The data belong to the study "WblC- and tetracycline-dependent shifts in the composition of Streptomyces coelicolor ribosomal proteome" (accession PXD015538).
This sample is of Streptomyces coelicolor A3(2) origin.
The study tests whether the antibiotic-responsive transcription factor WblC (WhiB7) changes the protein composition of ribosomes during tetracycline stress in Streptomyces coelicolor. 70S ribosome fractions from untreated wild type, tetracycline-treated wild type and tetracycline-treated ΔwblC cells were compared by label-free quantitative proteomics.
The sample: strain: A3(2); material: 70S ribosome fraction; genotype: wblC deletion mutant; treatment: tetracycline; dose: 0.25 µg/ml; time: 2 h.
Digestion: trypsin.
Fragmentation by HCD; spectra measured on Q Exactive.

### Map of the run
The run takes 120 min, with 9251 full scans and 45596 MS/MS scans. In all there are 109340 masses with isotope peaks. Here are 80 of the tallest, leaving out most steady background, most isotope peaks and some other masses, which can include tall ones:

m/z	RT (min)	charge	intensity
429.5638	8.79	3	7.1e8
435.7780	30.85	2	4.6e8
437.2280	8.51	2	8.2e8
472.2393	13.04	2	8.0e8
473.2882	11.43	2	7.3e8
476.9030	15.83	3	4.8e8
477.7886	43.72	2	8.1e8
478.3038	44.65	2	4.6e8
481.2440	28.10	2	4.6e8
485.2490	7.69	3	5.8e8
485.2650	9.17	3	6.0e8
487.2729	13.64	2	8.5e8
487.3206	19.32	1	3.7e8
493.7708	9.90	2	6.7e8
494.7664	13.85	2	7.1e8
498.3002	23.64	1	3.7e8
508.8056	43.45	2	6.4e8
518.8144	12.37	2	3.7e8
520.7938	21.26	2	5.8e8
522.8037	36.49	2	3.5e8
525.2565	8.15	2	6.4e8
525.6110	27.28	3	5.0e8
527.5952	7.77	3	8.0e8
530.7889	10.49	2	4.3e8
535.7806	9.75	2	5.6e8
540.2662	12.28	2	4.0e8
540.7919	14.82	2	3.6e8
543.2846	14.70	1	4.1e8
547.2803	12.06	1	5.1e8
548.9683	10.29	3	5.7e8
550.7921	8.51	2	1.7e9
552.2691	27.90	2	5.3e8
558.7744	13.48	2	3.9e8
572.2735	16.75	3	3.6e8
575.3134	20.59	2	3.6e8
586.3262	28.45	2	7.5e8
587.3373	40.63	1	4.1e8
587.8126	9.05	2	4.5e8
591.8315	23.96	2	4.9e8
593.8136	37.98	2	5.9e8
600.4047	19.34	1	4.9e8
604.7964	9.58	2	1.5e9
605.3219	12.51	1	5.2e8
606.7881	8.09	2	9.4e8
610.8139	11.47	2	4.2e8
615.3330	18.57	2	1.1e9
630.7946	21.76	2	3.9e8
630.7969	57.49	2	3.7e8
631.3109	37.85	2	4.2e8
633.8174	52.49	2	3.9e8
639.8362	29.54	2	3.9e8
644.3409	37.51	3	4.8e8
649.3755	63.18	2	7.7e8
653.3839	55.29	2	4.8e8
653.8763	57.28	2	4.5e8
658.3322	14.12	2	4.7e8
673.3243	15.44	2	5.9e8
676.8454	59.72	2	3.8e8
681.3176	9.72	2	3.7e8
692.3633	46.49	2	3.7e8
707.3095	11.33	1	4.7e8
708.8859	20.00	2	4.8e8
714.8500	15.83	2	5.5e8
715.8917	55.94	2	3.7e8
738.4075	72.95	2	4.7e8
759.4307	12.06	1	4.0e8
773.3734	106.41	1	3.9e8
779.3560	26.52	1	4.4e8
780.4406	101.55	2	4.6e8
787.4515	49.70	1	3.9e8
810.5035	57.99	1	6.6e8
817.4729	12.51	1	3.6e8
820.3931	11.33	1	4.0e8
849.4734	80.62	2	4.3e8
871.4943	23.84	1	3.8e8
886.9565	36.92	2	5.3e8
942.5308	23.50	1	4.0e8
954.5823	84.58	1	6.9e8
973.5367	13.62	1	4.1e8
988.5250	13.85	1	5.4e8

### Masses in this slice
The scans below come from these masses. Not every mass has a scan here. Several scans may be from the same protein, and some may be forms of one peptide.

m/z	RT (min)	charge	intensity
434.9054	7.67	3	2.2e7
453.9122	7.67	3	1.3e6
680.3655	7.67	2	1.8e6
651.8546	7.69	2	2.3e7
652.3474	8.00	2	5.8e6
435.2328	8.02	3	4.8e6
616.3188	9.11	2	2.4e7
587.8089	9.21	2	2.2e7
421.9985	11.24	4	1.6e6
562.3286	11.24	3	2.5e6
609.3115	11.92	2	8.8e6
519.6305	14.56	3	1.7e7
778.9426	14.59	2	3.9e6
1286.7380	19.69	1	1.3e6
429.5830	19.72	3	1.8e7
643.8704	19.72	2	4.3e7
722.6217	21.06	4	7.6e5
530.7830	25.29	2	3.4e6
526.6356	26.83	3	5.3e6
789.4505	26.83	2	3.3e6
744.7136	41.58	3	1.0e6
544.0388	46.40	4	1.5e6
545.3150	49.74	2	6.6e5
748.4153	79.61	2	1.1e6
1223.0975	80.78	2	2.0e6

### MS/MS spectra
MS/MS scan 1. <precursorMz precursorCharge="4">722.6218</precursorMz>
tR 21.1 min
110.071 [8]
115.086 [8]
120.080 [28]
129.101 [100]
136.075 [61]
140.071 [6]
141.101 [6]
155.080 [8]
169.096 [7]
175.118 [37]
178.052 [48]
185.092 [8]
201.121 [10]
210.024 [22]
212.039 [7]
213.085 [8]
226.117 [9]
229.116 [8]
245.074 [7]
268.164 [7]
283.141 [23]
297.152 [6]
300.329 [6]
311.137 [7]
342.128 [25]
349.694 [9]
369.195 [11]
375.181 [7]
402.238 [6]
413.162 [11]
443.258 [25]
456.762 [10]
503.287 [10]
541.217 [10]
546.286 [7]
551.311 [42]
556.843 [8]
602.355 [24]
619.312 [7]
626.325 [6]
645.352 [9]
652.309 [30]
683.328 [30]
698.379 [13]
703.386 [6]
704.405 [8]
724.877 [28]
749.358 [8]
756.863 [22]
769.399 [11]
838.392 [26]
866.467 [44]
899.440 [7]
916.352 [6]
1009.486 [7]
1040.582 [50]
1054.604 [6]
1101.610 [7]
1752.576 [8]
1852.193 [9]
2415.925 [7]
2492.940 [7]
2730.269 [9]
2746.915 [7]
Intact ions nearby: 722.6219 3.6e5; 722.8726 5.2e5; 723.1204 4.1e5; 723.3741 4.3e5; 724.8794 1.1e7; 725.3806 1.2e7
Assignments: [(443.258, "y4"), (698.379, "y7"), (349.694, "y7^2"), (866.467, "y9"), (213.085, "b2"), (342.128, "b3"), (413.162, "b4"), (541.217, "b5"), (129.101, "y1-H2O"), (201.121, "y2-NH3"), (185.092, "a2")]
First choice: PDEAQPLTAAKPESASASAAKPAPSAPQAK
Posterior probability: 60%

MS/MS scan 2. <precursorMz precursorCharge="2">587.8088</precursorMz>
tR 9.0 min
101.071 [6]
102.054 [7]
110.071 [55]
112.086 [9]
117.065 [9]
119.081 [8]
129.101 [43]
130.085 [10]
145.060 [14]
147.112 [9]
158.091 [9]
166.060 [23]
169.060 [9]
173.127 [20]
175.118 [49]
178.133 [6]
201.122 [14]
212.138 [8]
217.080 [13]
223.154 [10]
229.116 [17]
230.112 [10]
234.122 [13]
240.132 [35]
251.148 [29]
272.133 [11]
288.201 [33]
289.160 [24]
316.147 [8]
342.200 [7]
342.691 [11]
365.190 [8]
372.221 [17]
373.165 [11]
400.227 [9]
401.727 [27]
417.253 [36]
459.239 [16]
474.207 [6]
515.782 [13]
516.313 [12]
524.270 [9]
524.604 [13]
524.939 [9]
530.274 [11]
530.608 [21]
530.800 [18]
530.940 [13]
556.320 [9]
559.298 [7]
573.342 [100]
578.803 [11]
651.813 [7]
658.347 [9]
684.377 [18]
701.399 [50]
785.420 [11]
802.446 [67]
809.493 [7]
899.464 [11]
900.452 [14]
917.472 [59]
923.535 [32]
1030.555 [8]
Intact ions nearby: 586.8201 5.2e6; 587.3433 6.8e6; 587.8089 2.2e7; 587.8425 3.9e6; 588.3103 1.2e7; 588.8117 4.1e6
Assignments: [(175.118, "y1"), (289.160, "y2"), (417.253, "y3"), (573.342, "y5"), (701.399, "y6"), (802.446, "y7"), (401.727, "y7^2"), (917.472, "y8"), (459.239, "y8^2"), (1030.555, "y9"), (515.782, "y9^2"), (559.298, "y10^2"), (145.060, "b2"), (373.165, "b4"), (158.091, "y1-NH3"), (272.133, "y2-NH3"), (400.227, "y3-NH3"), (556.320, "y5-NH3"), (684.377, "y6-NH3"), (342.691, "y6-NH3^2"), (785.420, "y7-NH3"), (899.464, "y8-H2O"), (900.452, "y8-NH3"), (240.132, "b3-H2O"), (117.065, "a2"), (578.803, "precursor-H2O^2"), (173.127, "internal-SL-CO"), (201.122, "internal-SL"), (217.080, "internal-DT"), (229.116, "internal-LD"), (230.112, "internal-TQ"), (316.147, "internal-SLD"), (101.071, "Imm-Q"), (112.086, "Imm-R-NH3")]
First choice: GSLDTQGVKNR
Posterior probability: 99%

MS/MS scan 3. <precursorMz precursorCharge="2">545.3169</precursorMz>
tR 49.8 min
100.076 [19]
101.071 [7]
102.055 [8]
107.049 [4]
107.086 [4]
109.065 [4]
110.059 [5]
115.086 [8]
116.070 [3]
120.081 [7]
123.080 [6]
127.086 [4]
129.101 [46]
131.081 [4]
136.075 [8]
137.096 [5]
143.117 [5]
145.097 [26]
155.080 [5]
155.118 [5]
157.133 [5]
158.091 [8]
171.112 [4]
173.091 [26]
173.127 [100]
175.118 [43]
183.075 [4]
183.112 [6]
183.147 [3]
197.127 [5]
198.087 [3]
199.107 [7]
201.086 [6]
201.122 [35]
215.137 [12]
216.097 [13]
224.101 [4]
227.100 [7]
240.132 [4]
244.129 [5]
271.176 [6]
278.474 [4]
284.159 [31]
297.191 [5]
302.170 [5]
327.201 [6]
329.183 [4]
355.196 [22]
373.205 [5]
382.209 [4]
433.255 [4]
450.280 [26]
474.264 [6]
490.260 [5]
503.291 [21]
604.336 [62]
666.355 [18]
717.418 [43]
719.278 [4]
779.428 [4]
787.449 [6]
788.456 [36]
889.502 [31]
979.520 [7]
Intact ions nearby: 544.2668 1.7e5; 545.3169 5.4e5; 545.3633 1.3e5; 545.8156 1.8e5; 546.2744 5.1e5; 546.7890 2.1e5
Assignments: [(175.118, "y1"), (503.291, "y4"), (604.336, "y5"), (717.418, "y6"), (788.456, "y7"), (889.502, "y8"), (201.122, "b2"), (302.170, "b3"), (373.205, "b4"), (158.091, "y1-NH3"), (271.176, "y2-NH3"), (183.112, "b2-H2O"), (284.159, "b3-H2O"), (355.196, "b4-H2O"), (173.127, "a2"), (145.097, "internal-TA-CO"), (155.080, "internal-TA-H2O"), (173.091, "internal-TA"), (197.127, "internal-LT-H2O"), (198.087, "internal-SQ-H2O"), (215.137, "internal-LT"), (216.097, "internal-SQ"), (101.071, "Imm-Q")]
First choice: SLTAITSQLR
Posterior probability: 90%

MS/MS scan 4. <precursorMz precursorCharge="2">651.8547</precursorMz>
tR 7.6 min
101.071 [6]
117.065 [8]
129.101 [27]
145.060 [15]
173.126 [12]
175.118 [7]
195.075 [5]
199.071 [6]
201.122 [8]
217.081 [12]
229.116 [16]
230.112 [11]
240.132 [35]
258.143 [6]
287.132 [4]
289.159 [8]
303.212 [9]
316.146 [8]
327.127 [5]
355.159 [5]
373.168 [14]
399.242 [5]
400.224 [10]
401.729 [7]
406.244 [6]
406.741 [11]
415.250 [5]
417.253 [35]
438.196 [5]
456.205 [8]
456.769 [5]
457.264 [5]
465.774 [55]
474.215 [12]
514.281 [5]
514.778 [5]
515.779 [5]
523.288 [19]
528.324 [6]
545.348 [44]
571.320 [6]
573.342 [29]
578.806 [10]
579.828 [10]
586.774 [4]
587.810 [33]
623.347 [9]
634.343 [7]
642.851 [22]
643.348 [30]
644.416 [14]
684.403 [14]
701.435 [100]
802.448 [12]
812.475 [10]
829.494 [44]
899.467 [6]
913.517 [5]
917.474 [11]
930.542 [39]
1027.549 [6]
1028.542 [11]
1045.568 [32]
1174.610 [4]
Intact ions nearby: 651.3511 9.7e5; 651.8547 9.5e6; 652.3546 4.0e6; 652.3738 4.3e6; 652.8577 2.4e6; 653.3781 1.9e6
Compared with scan 2, this peptide measures about 128.09 Da heavier. Recurring here: scan 2's b2 and b4. Shifted by that mass: scan 2's y1 to 303.212 (y2 here), y2 to 417.253 (y3 here), y3 to 545.348 (y4 here), y5 to 701.435 (y6 here), y6 to 829.494 (y7 here).
Assignments: [(303.212, "y2"), (417.253, "y3"), (545.348, "y4"), (644.416, "y5"), (701.435, "y6"), (829.494, "y7"), (415.250, "y7^2"), (930.542, "y8"), (465.774, "y8^2"), (1045.568, "y9"), (523.288, "y9^2"), (579.828, "y10^2"), (623.347, "y11^2"), (145.060, "b2"), (258.143, "b3"), (373.168, "b4"), (474.215, "b5"), (578.806, "b11^2"), (129.101, "y1-H2O"), (399.242, "y3-H2O"), (400.224, "y3-NH3"), (528.324, "y4-NH3"), (684.403, "y6-NH3"), (406.741, "y7-NH3^2"), (913.517, "y8-NH3"), (456.769, "y8-H2O^2"), (457.264, "y8-NH3^2"), (1027.549, "y9-H2O"), (1028.542, "y9-NH3"), (514.281, "y9-H2O^2"), (514.778, "y9-NH3^2"), (571.320, "y10-NH3^2"), (240.132, "b3-H2O"), (355.159, "b4-H2O"), (456.205, "b5-H2O"), (117.065, "a2"), (642.851, "precursor-H2O^2"), (643.348, "precursor-NH3^2"), (173.126, "internal-SL-CO"), (199.071, "internal-DT-H2O"), (201.122, "internal-SL"), (217.081, "internal-DT"), (229.116, "internal-LD"), (230.112, "internal-TQ"), (287.132, "internal-TQG"), (316.146, "internal-SLD"), (101.071, "Imm-Q")]
First choice: GSLDTQGVKNRK
Posterior probability: 99%

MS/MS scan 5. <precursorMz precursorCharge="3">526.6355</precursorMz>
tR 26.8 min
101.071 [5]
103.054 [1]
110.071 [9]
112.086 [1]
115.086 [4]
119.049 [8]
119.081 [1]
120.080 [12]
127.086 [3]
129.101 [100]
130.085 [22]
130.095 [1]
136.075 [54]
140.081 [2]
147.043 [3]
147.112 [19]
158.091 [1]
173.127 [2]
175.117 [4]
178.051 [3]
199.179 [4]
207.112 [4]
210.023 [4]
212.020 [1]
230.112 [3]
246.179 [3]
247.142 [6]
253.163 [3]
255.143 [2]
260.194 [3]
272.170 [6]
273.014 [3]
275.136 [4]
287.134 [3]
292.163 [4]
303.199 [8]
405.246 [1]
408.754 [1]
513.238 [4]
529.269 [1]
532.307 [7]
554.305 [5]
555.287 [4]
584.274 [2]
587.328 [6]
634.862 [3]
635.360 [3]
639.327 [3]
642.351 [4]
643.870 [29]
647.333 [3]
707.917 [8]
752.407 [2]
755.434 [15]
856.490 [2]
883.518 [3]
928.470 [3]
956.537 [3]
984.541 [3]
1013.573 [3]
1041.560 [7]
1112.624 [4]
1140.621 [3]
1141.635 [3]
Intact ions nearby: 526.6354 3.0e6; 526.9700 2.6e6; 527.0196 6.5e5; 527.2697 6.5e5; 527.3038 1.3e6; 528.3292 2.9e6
Assignments: [(147.112, "y1"), (246.179, "y2"), (303.199, "y3"), (532.307, "y5"), (647.333, "y6"), (587.328, "y11^2"), (643.870, "y12^2"), (707.917, "y13^2"), (292.163, "b2"), (405.246, "b3"), (129.101, "y1-H2O"), (130.085, "y1-NH3"), (634.862, "y12-H2O^2"), (635.360, "y12-NH3^2"), (275.136, "b2-NH3"), (287.134, "internal-TQG"), (101.071, "Imm-Q"), (112.086, "Imm-R-NH3"), (136.075, "Imm-Y")]
First choice: YKIIRGSLDTQGVK
Posterior probability: 99%

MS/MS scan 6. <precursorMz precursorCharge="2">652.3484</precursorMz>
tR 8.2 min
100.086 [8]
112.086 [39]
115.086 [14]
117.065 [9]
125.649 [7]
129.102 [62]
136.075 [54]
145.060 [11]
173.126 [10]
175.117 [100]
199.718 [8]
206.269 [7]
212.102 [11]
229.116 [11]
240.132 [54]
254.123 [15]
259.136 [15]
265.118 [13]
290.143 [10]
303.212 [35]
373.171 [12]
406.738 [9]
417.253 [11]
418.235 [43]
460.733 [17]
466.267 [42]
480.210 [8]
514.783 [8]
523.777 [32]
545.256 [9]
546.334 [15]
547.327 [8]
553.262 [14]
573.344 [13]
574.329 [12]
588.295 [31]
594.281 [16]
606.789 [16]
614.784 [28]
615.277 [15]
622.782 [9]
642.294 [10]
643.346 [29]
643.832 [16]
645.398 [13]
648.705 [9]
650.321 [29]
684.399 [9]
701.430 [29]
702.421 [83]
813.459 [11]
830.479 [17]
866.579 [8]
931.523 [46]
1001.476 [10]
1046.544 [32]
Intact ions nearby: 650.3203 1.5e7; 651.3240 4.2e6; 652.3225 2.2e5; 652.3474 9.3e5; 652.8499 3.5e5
Relative to scan 4, this peptide measures about 0.99 Da heavier. Recurring here: scan 4's b2, b4 and y2. Moved by the same mass: scan 4's y3 to 418.235, y4 to 546.334, y5 to 645.398, y6 to 702.421, y7 to 830.479.
Assignments: [(303.212, "y2"), (418.235, "y3"), (546.334, "y4"), (645.398, "y5"), (702.421, "y6"), (830.479, "y7"), (931.523, "y8"), (466.267, "y8^2"), (1046.544, "y9"), (523.777, "y9^2"), (145.060, "b2"), (373.171, "b4"), (1001.476, "b10"), (129.102, "y1-H2O"), (813.459, "y7-NH3"), (514.783, "y9-H2O^2"), (240.132, "b3-H2O"), (117.065, "a2"), (643.346, "precursor-H2O^2"), (643.832, "precursor-NH3^2"), (229.116, "internal-LD"), (112.086, "Imm-R-NH3")]
First choice: GSLDTQGVKN[Deamidated]RK
Posterior probability: 99%

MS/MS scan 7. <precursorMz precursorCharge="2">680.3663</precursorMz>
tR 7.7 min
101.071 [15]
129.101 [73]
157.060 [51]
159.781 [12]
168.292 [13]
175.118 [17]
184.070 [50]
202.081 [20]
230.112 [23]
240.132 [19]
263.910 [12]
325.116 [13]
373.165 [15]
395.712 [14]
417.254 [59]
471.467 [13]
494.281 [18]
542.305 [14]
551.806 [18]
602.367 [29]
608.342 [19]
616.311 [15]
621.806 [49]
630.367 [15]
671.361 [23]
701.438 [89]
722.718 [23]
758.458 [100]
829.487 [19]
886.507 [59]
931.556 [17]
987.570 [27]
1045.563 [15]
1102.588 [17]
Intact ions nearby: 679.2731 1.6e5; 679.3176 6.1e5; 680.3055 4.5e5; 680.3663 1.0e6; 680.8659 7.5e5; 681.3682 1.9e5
Relative to scan 4, the neutral mass is about 57.02 Da heavier. Shared peaks include that scan's b4 and y3. Shifted by that mass: scan 4's y4 to 602.367, y5 to 701.438, y6 to 758.458, y7 to 886.507, y8 to 987.570.
Assignments: [(417.254, "y3"), (602.367, "y4"), (701.438, "y5"), (758.458, "y6"), (886.507, "y7"), (987.570, "y8"), (494.281, "y8^2"), (1102.588, "y9"), (551.806, "y9^2"), (608.342, "y10^2"), (373.165, "b4"), (129.101, "y1-H2O"), (240.132, "b3-H2O"), (671.361, "precursor-H2O^2"), (230.112, "internal-TQ"), (101.071, "Imm-Q")]
First choice: GSLDTQGVK[Carbamidomethyl]NRK
Posterior probability: 90%

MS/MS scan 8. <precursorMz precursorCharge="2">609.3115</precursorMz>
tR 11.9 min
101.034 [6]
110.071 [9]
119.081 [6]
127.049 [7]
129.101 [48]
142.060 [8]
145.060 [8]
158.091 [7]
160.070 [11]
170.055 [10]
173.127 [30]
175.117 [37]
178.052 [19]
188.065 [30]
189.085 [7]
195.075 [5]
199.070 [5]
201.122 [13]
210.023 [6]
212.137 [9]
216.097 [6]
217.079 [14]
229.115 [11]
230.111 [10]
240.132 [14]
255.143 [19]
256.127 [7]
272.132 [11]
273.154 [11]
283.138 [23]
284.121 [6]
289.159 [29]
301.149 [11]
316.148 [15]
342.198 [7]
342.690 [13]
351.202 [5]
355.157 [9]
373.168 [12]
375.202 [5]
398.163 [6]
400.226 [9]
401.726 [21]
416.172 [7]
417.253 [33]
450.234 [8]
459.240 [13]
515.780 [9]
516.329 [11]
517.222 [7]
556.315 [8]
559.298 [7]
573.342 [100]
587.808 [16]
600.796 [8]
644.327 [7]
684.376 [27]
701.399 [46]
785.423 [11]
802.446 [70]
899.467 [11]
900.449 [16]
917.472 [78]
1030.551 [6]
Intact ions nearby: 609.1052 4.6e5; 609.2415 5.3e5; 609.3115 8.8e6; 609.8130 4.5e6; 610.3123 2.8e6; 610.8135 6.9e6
Relative to scan 2, this peptide measures about 43.01 Da heavier. The peaks in common include scan 2's y6, y7, y7^2, y8, y8^2, y9, y9^2 and y10^2. Moved by the same mass: that scan's b2 to 188.065, b4 to 416.172.
Assignments: [(175.117, "y1"), (289.159, "y2"), (417.253, "y3"), (573.342, "y5"), (701.399, "y6"), (351.202, "y6^2"), (802.446, "y7"), (401.726, "y7^2"), (917.472, "y8"), (459.240, "y8^2"), (1030.551, "y9"), (515.780, "y9^2"), (559.298, "y10^2"), (101.034, "b1"), (188.065, "b2"), (301.149, "b3"), (416.172, "b4"), (517.222, "b5"), (158.091, "y1-NH3"), (272.132, "y2-NH3"), (400.226, "y3-NH3"), (556.315, "y5-NH3"), (684.376, "y6-NH3"), (342.690, "y6-NH3^2"), (785.423, "y7-NH3"), (899.467, "y8-H2O"), (900.449, "y8-NH3"), (450.234, "y8-H2O^2"), (170.055, "b2-H2O"), (283.138, "b3-H2O"), (398.163, "b4-H2O"), (160.070, "a2"), (273.154, "a3"), (600.796, "precursor-NH3^2"), (173.127, "internal-SL-CO"), (189.085, "internal-DT-CO"), (199.070, "internal-DT-H2O"), (201.122, "internal-SL"), (217.079, "internal-DT"), (229.115, "internal-LD"), (230.111, "internal-TQ"), (316.148, "internal-SLD")]
First choice: [Carbamyl]-GSLDTQGVKNR
Posterior probability: 90%

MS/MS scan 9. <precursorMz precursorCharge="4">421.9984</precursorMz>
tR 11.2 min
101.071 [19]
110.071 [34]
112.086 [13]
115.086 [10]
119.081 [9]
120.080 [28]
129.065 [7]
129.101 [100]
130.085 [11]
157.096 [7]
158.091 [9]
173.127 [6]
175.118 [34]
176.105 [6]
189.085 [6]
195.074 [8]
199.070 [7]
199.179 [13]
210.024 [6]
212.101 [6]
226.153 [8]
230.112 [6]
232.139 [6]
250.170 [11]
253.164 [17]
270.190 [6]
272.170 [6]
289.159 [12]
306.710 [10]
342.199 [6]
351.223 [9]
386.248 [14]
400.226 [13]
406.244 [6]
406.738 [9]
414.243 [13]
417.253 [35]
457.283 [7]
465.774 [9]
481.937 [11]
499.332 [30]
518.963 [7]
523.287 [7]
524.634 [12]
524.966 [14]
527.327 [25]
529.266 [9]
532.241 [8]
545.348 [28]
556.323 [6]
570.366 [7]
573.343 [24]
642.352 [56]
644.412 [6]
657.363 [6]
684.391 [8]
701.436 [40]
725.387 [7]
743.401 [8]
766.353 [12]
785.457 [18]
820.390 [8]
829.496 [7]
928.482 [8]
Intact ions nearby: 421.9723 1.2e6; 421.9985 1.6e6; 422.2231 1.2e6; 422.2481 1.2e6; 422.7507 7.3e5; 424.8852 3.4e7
Compared with scan 4, the neutral mass is about 382.27 Da heavier. Recurring here: scan 4's y3, y4, y5, y6, y7, y8^2 and y9^2. Moved by the same mass: that scan's b2 to 527.327 (b5 here).
Assignments: [(417.253, "y3"), (545.348, "y4"), (644.412, "y5"), (701.436, "y6"), (351.223, "y6^2"), (829.496, "y7"), (465.774, "y8^2"), (523.287, "y9^2"), (524.634, "y14^3"), (527.327, "b5"), (129.101, "y1-H2O"), (130.085, "y1-NH3"), (400.226, "y3-NH3"), (406.738, "y7-NH3^2"), (199.179, "a2"), (499.332, "a5"), (414.243, "internal-IRGS"), (101.071, "Imm-Q"), (112.086, "Imm-R-NH3"), (524.966, "y14^3+i")]
First choice: IIRGSLDTQGVKNRK
Posterior probability: 98%

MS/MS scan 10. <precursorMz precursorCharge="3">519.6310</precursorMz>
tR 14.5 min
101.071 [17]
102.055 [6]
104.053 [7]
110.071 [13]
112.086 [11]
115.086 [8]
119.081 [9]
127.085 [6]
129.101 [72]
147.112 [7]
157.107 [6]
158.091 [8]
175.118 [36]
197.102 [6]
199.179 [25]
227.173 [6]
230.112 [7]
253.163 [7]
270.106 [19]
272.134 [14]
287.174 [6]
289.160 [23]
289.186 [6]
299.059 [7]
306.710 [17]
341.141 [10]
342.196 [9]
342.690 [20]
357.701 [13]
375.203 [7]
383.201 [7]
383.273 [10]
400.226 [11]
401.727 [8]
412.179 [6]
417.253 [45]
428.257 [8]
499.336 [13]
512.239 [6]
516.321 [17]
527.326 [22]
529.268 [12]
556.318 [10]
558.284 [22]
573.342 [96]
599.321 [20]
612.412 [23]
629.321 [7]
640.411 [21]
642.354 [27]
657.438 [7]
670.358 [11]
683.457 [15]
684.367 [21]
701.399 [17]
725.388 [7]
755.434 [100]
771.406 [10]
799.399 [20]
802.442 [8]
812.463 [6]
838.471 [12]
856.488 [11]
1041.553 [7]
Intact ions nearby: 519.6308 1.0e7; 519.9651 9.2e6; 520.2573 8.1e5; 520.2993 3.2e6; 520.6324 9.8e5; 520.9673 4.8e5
Compared with scan 9, this peptide measures about 128.09 Da lighter. Shared peaks include that scan's b5. Shifted by that mass, divided by the ion's charge: that scan's y3 to 289.160 (y2 here), y4 to 417.253 (y3 here), y5 to 516.321 (y4 here), y6 to 573.342 (y5 here), y6^2 to 287.174 (y5^2 here).
Assignments: [(175.118, "y1"), (289.160, "y2"), (417.253, "y3"), (516.321, "y4"), (573.342, "y5"), (287.174, "y5^2"), (701.399, "y6"), (802.442, "y7"), (401.727, "y7^2"), (227.173, "b2"), (383.273, "b3"), (527.326, "b5"), (640.411, "b6"), (755.434, "b7"), (856.488, "b8"), (1041.553, "b10"), (157.107, "y1-H2O"), (158.091, "y1-NH3"), (272.134, "y2-NH3"), (400.226, "y3-NH3"), (556.318, "y5-NH3"), (684.367, "y6-NH3"), (342.690, "y6-NH3^2"), (838.471, "b8-H2O"), (199.179, "a2"), (612.412, "a6"), (230.112, "internal-TQ"), (101.071, "Imm-Q"), (112.086, "Imm-R-NH3")]
First choice: IIRGSLDTQGVKNR
Posterior probability: 99%

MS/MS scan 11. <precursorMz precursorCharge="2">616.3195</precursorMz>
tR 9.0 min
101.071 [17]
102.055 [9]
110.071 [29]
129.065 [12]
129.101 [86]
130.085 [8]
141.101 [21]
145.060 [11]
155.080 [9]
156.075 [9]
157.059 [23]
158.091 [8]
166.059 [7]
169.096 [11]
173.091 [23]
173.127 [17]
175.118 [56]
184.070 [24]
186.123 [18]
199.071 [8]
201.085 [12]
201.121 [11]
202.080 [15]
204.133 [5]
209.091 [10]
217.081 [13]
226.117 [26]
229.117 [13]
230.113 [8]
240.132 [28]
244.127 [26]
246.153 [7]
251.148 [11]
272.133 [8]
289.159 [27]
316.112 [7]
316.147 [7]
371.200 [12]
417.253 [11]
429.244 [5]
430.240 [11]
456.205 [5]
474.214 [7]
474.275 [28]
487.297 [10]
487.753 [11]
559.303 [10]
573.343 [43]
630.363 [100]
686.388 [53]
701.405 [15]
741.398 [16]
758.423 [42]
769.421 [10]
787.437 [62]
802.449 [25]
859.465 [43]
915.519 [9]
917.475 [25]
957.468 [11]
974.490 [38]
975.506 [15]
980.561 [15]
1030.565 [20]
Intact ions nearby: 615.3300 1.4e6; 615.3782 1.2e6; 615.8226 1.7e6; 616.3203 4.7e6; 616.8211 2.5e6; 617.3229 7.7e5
Relative to scan 2, the neutral mass is about 57.02 Da heavier. Shared peaks include scan 2's b2, y1 and y2. Moved by the same mass, divided by the ion's charge: that scan's y3 to 474.275, y5 to 630.363, y6 to 758.423, y7 to 859.465, y7^2 to 430.240.
Assignments: [(175.118, "y1"), (289.159, "y2"), (474.275, "y3"), (573.343, "y4"), (630.363, "y5"), (758.423, "y6"), (859.465, "y7"), (430.240, "y7^2"), (974.490, "y8"), (487.753, "y8^2"), (145.060, "b2"), (474.214, "b5"), (158.091, "y1-NH3"), (272.133, "y2-NH3"), (741.398, "y6-NH3"), (371.200, "y6-NH3^2"), (957.468, "y8-NH3"), (240.132, "b3-H2O"), (456.205, "b5-H2O"), (316.147, "internal-SLD"), (101.071, "Imm-Q")]
First choice: GSLDTQGVK[Carbamidomethyl]NR
Posterior probability: 75%

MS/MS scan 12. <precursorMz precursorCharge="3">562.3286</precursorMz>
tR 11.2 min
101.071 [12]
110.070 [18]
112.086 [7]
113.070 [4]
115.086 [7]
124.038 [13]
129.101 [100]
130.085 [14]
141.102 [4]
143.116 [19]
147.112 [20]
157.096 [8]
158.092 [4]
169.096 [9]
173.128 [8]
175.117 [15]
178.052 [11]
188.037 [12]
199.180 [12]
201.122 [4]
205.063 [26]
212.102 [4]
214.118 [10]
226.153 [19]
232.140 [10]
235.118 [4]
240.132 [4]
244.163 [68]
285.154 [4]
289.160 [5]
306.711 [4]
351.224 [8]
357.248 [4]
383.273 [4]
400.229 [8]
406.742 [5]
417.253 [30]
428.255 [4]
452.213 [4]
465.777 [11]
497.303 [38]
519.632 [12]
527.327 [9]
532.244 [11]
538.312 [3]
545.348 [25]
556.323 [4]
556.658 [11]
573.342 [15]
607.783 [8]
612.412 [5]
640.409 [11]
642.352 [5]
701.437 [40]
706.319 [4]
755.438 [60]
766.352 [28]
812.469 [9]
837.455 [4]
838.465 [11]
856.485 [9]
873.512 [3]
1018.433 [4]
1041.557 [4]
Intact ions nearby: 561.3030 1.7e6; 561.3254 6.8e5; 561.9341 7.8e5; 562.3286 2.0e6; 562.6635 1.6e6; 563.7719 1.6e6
Same neutral mass as scan 9, at another charge and at about the same time. Shared peaks include scan 9's b5, y3, y4, y6, y6^2 and y8^2.
Assignments: [(147.112, "y1"), (417.253, "y3"), (545.348, "y4"), (701.437, "y6"), (351.224, "y6^2"), (465.777, "y8^2"), (383.273, "b3"), (527.327, "b5"), (640.409, "b6"), (755.438, "b7"), (856.485, "b8"), (1041.557, "b10"), (129.101, "y1-H2O"), (130.085, "y1-NH3"), (400.229, "y3-NH3"), (812.469, "y7-NH3"), (406.742, "y7-NH3^2"), (838.465, "b8-H2O"), (199.180, "a2"), (612.412, "a6"), (556.323, "precursor-H2O^3"), (556.658, "precursor-NH3^3"), (285.154, "internal-QGV"), (101.071, "Imm-Q"), (112.086, "Imm-R-NH3")]
First choice: IIRGSLDTQGVKNRK
Posterior probability: 99%

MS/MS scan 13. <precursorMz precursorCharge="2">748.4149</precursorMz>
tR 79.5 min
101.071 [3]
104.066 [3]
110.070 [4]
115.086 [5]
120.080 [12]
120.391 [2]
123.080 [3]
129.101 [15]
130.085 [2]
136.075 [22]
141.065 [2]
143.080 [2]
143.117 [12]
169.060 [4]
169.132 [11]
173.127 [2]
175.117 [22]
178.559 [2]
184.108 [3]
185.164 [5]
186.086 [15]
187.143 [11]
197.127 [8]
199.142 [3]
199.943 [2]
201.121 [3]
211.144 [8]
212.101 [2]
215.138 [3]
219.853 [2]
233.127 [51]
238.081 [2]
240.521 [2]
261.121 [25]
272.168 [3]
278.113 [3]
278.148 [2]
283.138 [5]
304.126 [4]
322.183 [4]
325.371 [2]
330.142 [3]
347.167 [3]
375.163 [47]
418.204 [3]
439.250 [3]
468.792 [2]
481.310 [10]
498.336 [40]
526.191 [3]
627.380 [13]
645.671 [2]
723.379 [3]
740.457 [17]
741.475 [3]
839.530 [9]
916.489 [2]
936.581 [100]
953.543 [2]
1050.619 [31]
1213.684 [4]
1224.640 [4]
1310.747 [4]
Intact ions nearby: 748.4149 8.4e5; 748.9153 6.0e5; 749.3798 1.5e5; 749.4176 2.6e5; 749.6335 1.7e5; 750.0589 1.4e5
Assignments: [(175.117, "y1"), (498.336, "y4"), (627.380, "y5"), (740.457, "y6"), (839.530, "y7"), (936.581, "y8"), (468.792, "y8^2"), (1050.619, "y9"), (1213.684, "y10"), (1310.747, "y11"), (186.086, "b2"), (283.138, "b3"), (481.310, "y4-NH3"), (169.060, "b2-NH3"), (169.132, "internal-PV-CO"), (184.108, "internal-NP-CO"), (197.127, "internal-PV"), (211.144, "internal-PL"), (212.101, "internal-NP"), (233.127, "internal-PY-CO"), (261.121, "internal-PY"), (278.113, "internal-YN"), (375.163, "internal-NPY"), (439.250, "internal-PVLE"), (136.075, "Imm-Y")]
First choice: ANPYNPVLEPLLR
Posterior probability: 99%

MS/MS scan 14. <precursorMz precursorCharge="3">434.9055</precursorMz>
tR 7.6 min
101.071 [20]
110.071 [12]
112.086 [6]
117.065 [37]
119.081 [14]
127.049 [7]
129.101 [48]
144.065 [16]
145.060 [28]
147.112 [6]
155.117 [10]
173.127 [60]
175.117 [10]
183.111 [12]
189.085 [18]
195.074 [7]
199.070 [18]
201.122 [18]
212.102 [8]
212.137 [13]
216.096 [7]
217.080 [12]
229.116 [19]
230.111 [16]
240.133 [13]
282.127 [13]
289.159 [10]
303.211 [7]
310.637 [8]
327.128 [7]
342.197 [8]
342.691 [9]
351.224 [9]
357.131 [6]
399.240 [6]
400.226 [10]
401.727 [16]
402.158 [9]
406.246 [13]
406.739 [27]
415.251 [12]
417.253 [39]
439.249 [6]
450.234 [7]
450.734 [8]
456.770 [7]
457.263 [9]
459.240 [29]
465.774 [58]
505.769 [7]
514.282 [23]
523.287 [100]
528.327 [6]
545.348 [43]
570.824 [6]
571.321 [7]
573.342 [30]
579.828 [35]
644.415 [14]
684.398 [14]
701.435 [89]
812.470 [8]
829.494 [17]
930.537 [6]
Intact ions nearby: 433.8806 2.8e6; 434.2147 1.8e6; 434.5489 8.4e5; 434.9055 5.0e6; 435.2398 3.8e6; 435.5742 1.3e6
The same neutral mass as scan 4, in a different charge state and at about the same time. The peaks in common include scan 4's y5, y6, y7, y7^2, y8, y8^2, y9^2 and y10^2.
Assignments: [(147.112, "y1"), (303.211, "y2"), (417.253, "y3"), (545.348, "y4"), (644.415, "y5"), (701.435, "y6"), (351.224, "y6^2"), (829.494, "y7"), (415.251, "y7^2"), (930.537, "y8"), (465.774, "y8^2"), (523.287, "y9^2"), (579.828, "y10^2"), (145.060, "b2"), (129.101, "y1-H2O"), (399.240, "y3-H2O"), (400.226, "y3-NH3"), (812.470, "y7-NH3"), (406.739, "y7-NH3^2"), (456.770, "y8-H2O^2"), (457.263, "y8-NH3^2"), (514.282, "y9-H2O^2"), (570.824, "y10-H2O^2"), (571.321, "y10-NH3^2"), (127.049, "b2-H2O"), (240.133, "b3-H2O"), (117.065, "a2"), (173.127, "internal-SL-CO"), (183.111, "internal-SL-H2O"), (189.085, "internal-DT-CO"), (199.070, "internal-DT-H2O"), (201.122, "internal-SL"), (212.102, "internal-TQ-H2O"), (217.080, "internal-DT"), (229.116, "internal-LD"), (230.111, "internal-TQ"), (402.158, "internal-DTQG"), (101.071, "Imm-Q"), (112.086, "Imm-R-NH3")]
First choice: GSLDTQGVKNRK
Posterior probability: 99%

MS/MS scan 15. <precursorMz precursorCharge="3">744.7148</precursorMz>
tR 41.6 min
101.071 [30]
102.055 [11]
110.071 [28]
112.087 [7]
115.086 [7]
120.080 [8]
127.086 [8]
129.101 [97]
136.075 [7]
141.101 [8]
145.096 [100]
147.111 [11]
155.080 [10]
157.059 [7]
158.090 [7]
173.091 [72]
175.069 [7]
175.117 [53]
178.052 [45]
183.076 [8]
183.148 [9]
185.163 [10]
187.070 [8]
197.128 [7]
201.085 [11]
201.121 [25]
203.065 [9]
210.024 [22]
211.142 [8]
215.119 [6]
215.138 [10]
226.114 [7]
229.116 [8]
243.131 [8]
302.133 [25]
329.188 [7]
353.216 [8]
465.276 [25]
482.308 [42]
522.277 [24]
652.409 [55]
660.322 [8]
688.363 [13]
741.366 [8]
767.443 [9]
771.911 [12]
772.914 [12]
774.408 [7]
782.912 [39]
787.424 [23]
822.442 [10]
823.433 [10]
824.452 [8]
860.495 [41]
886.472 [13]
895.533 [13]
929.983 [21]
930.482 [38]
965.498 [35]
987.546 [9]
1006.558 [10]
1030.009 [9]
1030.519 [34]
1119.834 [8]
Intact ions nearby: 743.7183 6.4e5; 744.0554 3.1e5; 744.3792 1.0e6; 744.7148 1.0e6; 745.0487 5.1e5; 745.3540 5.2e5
Assignments: [(175.117, "y1"), (482.308, "y4"), (652.409, "y6"), (767.443, "y7"), (1006.558, "y10"), (771.911, "y15^2"), (822.442, "y16^2"), (886.472, "y17^2"), (929.983, "y18^2"), (965.498, "y19^2"), (1030.009, "y20^2"), (173.091, "b2"), (302.133, "b3"), (158.090, "y1-NH3"), (465.276, "y4-NH3"), (155.080, "b2-H2O"), (145.096, "a2"), (101.071, "Imm-Q"), (102.055, "Imm-E"), (112.087, "Imm-R-NH3"), (930.482, "y18^2+i"), (1030.519, "y20^2+i")]
First choice: TAEASQTGPRPEPAADGLPPLR picked at isotope +1
Posterior probability: 99%

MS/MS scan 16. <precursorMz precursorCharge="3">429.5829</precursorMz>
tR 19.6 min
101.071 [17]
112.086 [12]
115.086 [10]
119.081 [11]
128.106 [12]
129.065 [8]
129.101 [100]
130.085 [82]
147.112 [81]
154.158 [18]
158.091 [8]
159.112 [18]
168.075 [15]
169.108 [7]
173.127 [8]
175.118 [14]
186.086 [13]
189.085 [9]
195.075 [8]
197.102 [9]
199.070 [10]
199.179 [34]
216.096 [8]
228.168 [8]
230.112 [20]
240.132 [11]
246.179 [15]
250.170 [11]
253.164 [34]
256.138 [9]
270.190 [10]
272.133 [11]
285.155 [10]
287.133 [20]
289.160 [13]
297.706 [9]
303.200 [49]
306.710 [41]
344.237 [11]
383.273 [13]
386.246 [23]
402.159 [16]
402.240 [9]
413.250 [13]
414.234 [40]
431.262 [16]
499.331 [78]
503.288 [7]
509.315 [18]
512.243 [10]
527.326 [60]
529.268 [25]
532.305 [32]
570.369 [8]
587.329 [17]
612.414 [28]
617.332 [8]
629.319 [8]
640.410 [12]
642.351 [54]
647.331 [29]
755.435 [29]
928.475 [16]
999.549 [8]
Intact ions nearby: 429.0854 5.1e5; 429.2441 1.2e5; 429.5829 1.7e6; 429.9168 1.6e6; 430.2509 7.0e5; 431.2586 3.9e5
Compared with scan 10, this peptide measures about 270.14 Da lighter. Shared peaks include that scan's b3, b5, b6 and b7. Shifted by that mass: that scan's y3 to 147.112 (y1 here), y4 to 246.179 (y2 here), y5 to 303.200 (y3 here), y6 to 431.262 (y4 here), y7 to 532.305 (y5 here).
Assignments: [(147.112, "y1"), (246.179, "y2"), (303.200, "y3"), (431.262, "y4"), (532.305, "y5"), (647.331, "y6"), (587.329, "y11^2"), (383.273, "b3"), (527.326, "b5"), (640.410, "b6"), (755.435, "b7"), (129.101, "y1-H2O"), (130.085, "y1-NH3"), (228.168, "y2-H2O"), (413.250, "y4-H2O"), (414.234, "y4-NH3"), (629.319, "y6-H2O"), (509.315, "b5-H2O"), (199.179, "a2"), (499.331, "a5"), (612.414, "a6"), (285.155, "internal-QGV"), (287.133, "internal-TQG"), (402.159, "internal-DTQG"), (101.071, "Imm-Q"), (112.086, "Imm-R-NH3")]
First choice: IIRGSLDTQGVK
Posterior probability: 98%

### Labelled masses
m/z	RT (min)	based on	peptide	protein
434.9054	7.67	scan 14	GSLDTQGVKNRK	rpsL
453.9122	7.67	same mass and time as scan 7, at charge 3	GSLDTQGVK[Carbamidomethyl]NRK	rpsL
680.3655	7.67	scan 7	GSLDTQGVK[Carbamidomethyl]NRK	rpsL
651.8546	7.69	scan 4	GSLDTQGVKNRK	rpsL
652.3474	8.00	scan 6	GSLDTQGVKN[Deamidated]RK	rpsL
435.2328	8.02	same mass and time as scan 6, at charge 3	GSLDTQGVKN[Deamidated]RK	rpsL
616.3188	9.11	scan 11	GSLDTQGVK[Carbamidomethyl]NR (uncertain)	rpsL, if the peptide is right
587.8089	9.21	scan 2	GSLDTQGVKNR	rpsL
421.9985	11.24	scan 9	IIRGSLDTQGVKNRK	rpsL
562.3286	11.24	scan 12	IIRGSLDTQGVKNRK	rpsL
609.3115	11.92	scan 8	[Carbamyl]-GSLDTQGVKNR	rpsL
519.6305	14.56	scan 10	IIRGSLDTQGVKNR	rpsL
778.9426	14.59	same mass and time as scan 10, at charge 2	IIRGSLDTQGVKNR	rpsL
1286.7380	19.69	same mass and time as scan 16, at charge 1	IIRGSLDTQGVK	rpsL
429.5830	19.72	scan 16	IIRGSLDTQGVK	rpsL
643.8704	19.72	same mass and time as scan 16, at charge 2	IIRGSLDTQGVK	rpsL
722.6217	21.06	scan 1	PDEAQPLTAAKPESASASAAKPAPSAPQAK (uncertain)	relA, if the peptide is right
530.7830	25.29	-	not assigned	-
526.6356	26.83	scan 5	YKIIRGSLDTQGVK	rpsL
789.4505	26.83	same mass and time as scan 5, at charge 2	YKIIRGSLDTQGVK	rpsL
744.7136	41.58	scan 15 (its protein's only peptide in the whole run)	TAEASQTGPRPEPAADGLPPLR picked at isotope +1	Glycosyl transferase (Q9KXK2) (rests on one peptide)
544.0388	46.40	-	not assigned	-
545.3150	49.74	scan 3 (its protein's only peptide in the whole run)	SLTAITSQLR	Membrane protein (Q8CK00) (rests on one peptide)
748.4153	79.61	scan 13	ANPYNPVLEPLLR	relA
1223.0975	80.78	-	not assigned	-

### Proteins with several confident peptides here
- Scans 2, 4, 5, 6, 7, 8, 9, 10, 12, 14 and 16: 6 peptides of Small ribosomal subunit protein uS12 (rpsL, P0A4A3). These scans cover residues 95-111 of its 123 residues. Scan 11 may belong here too.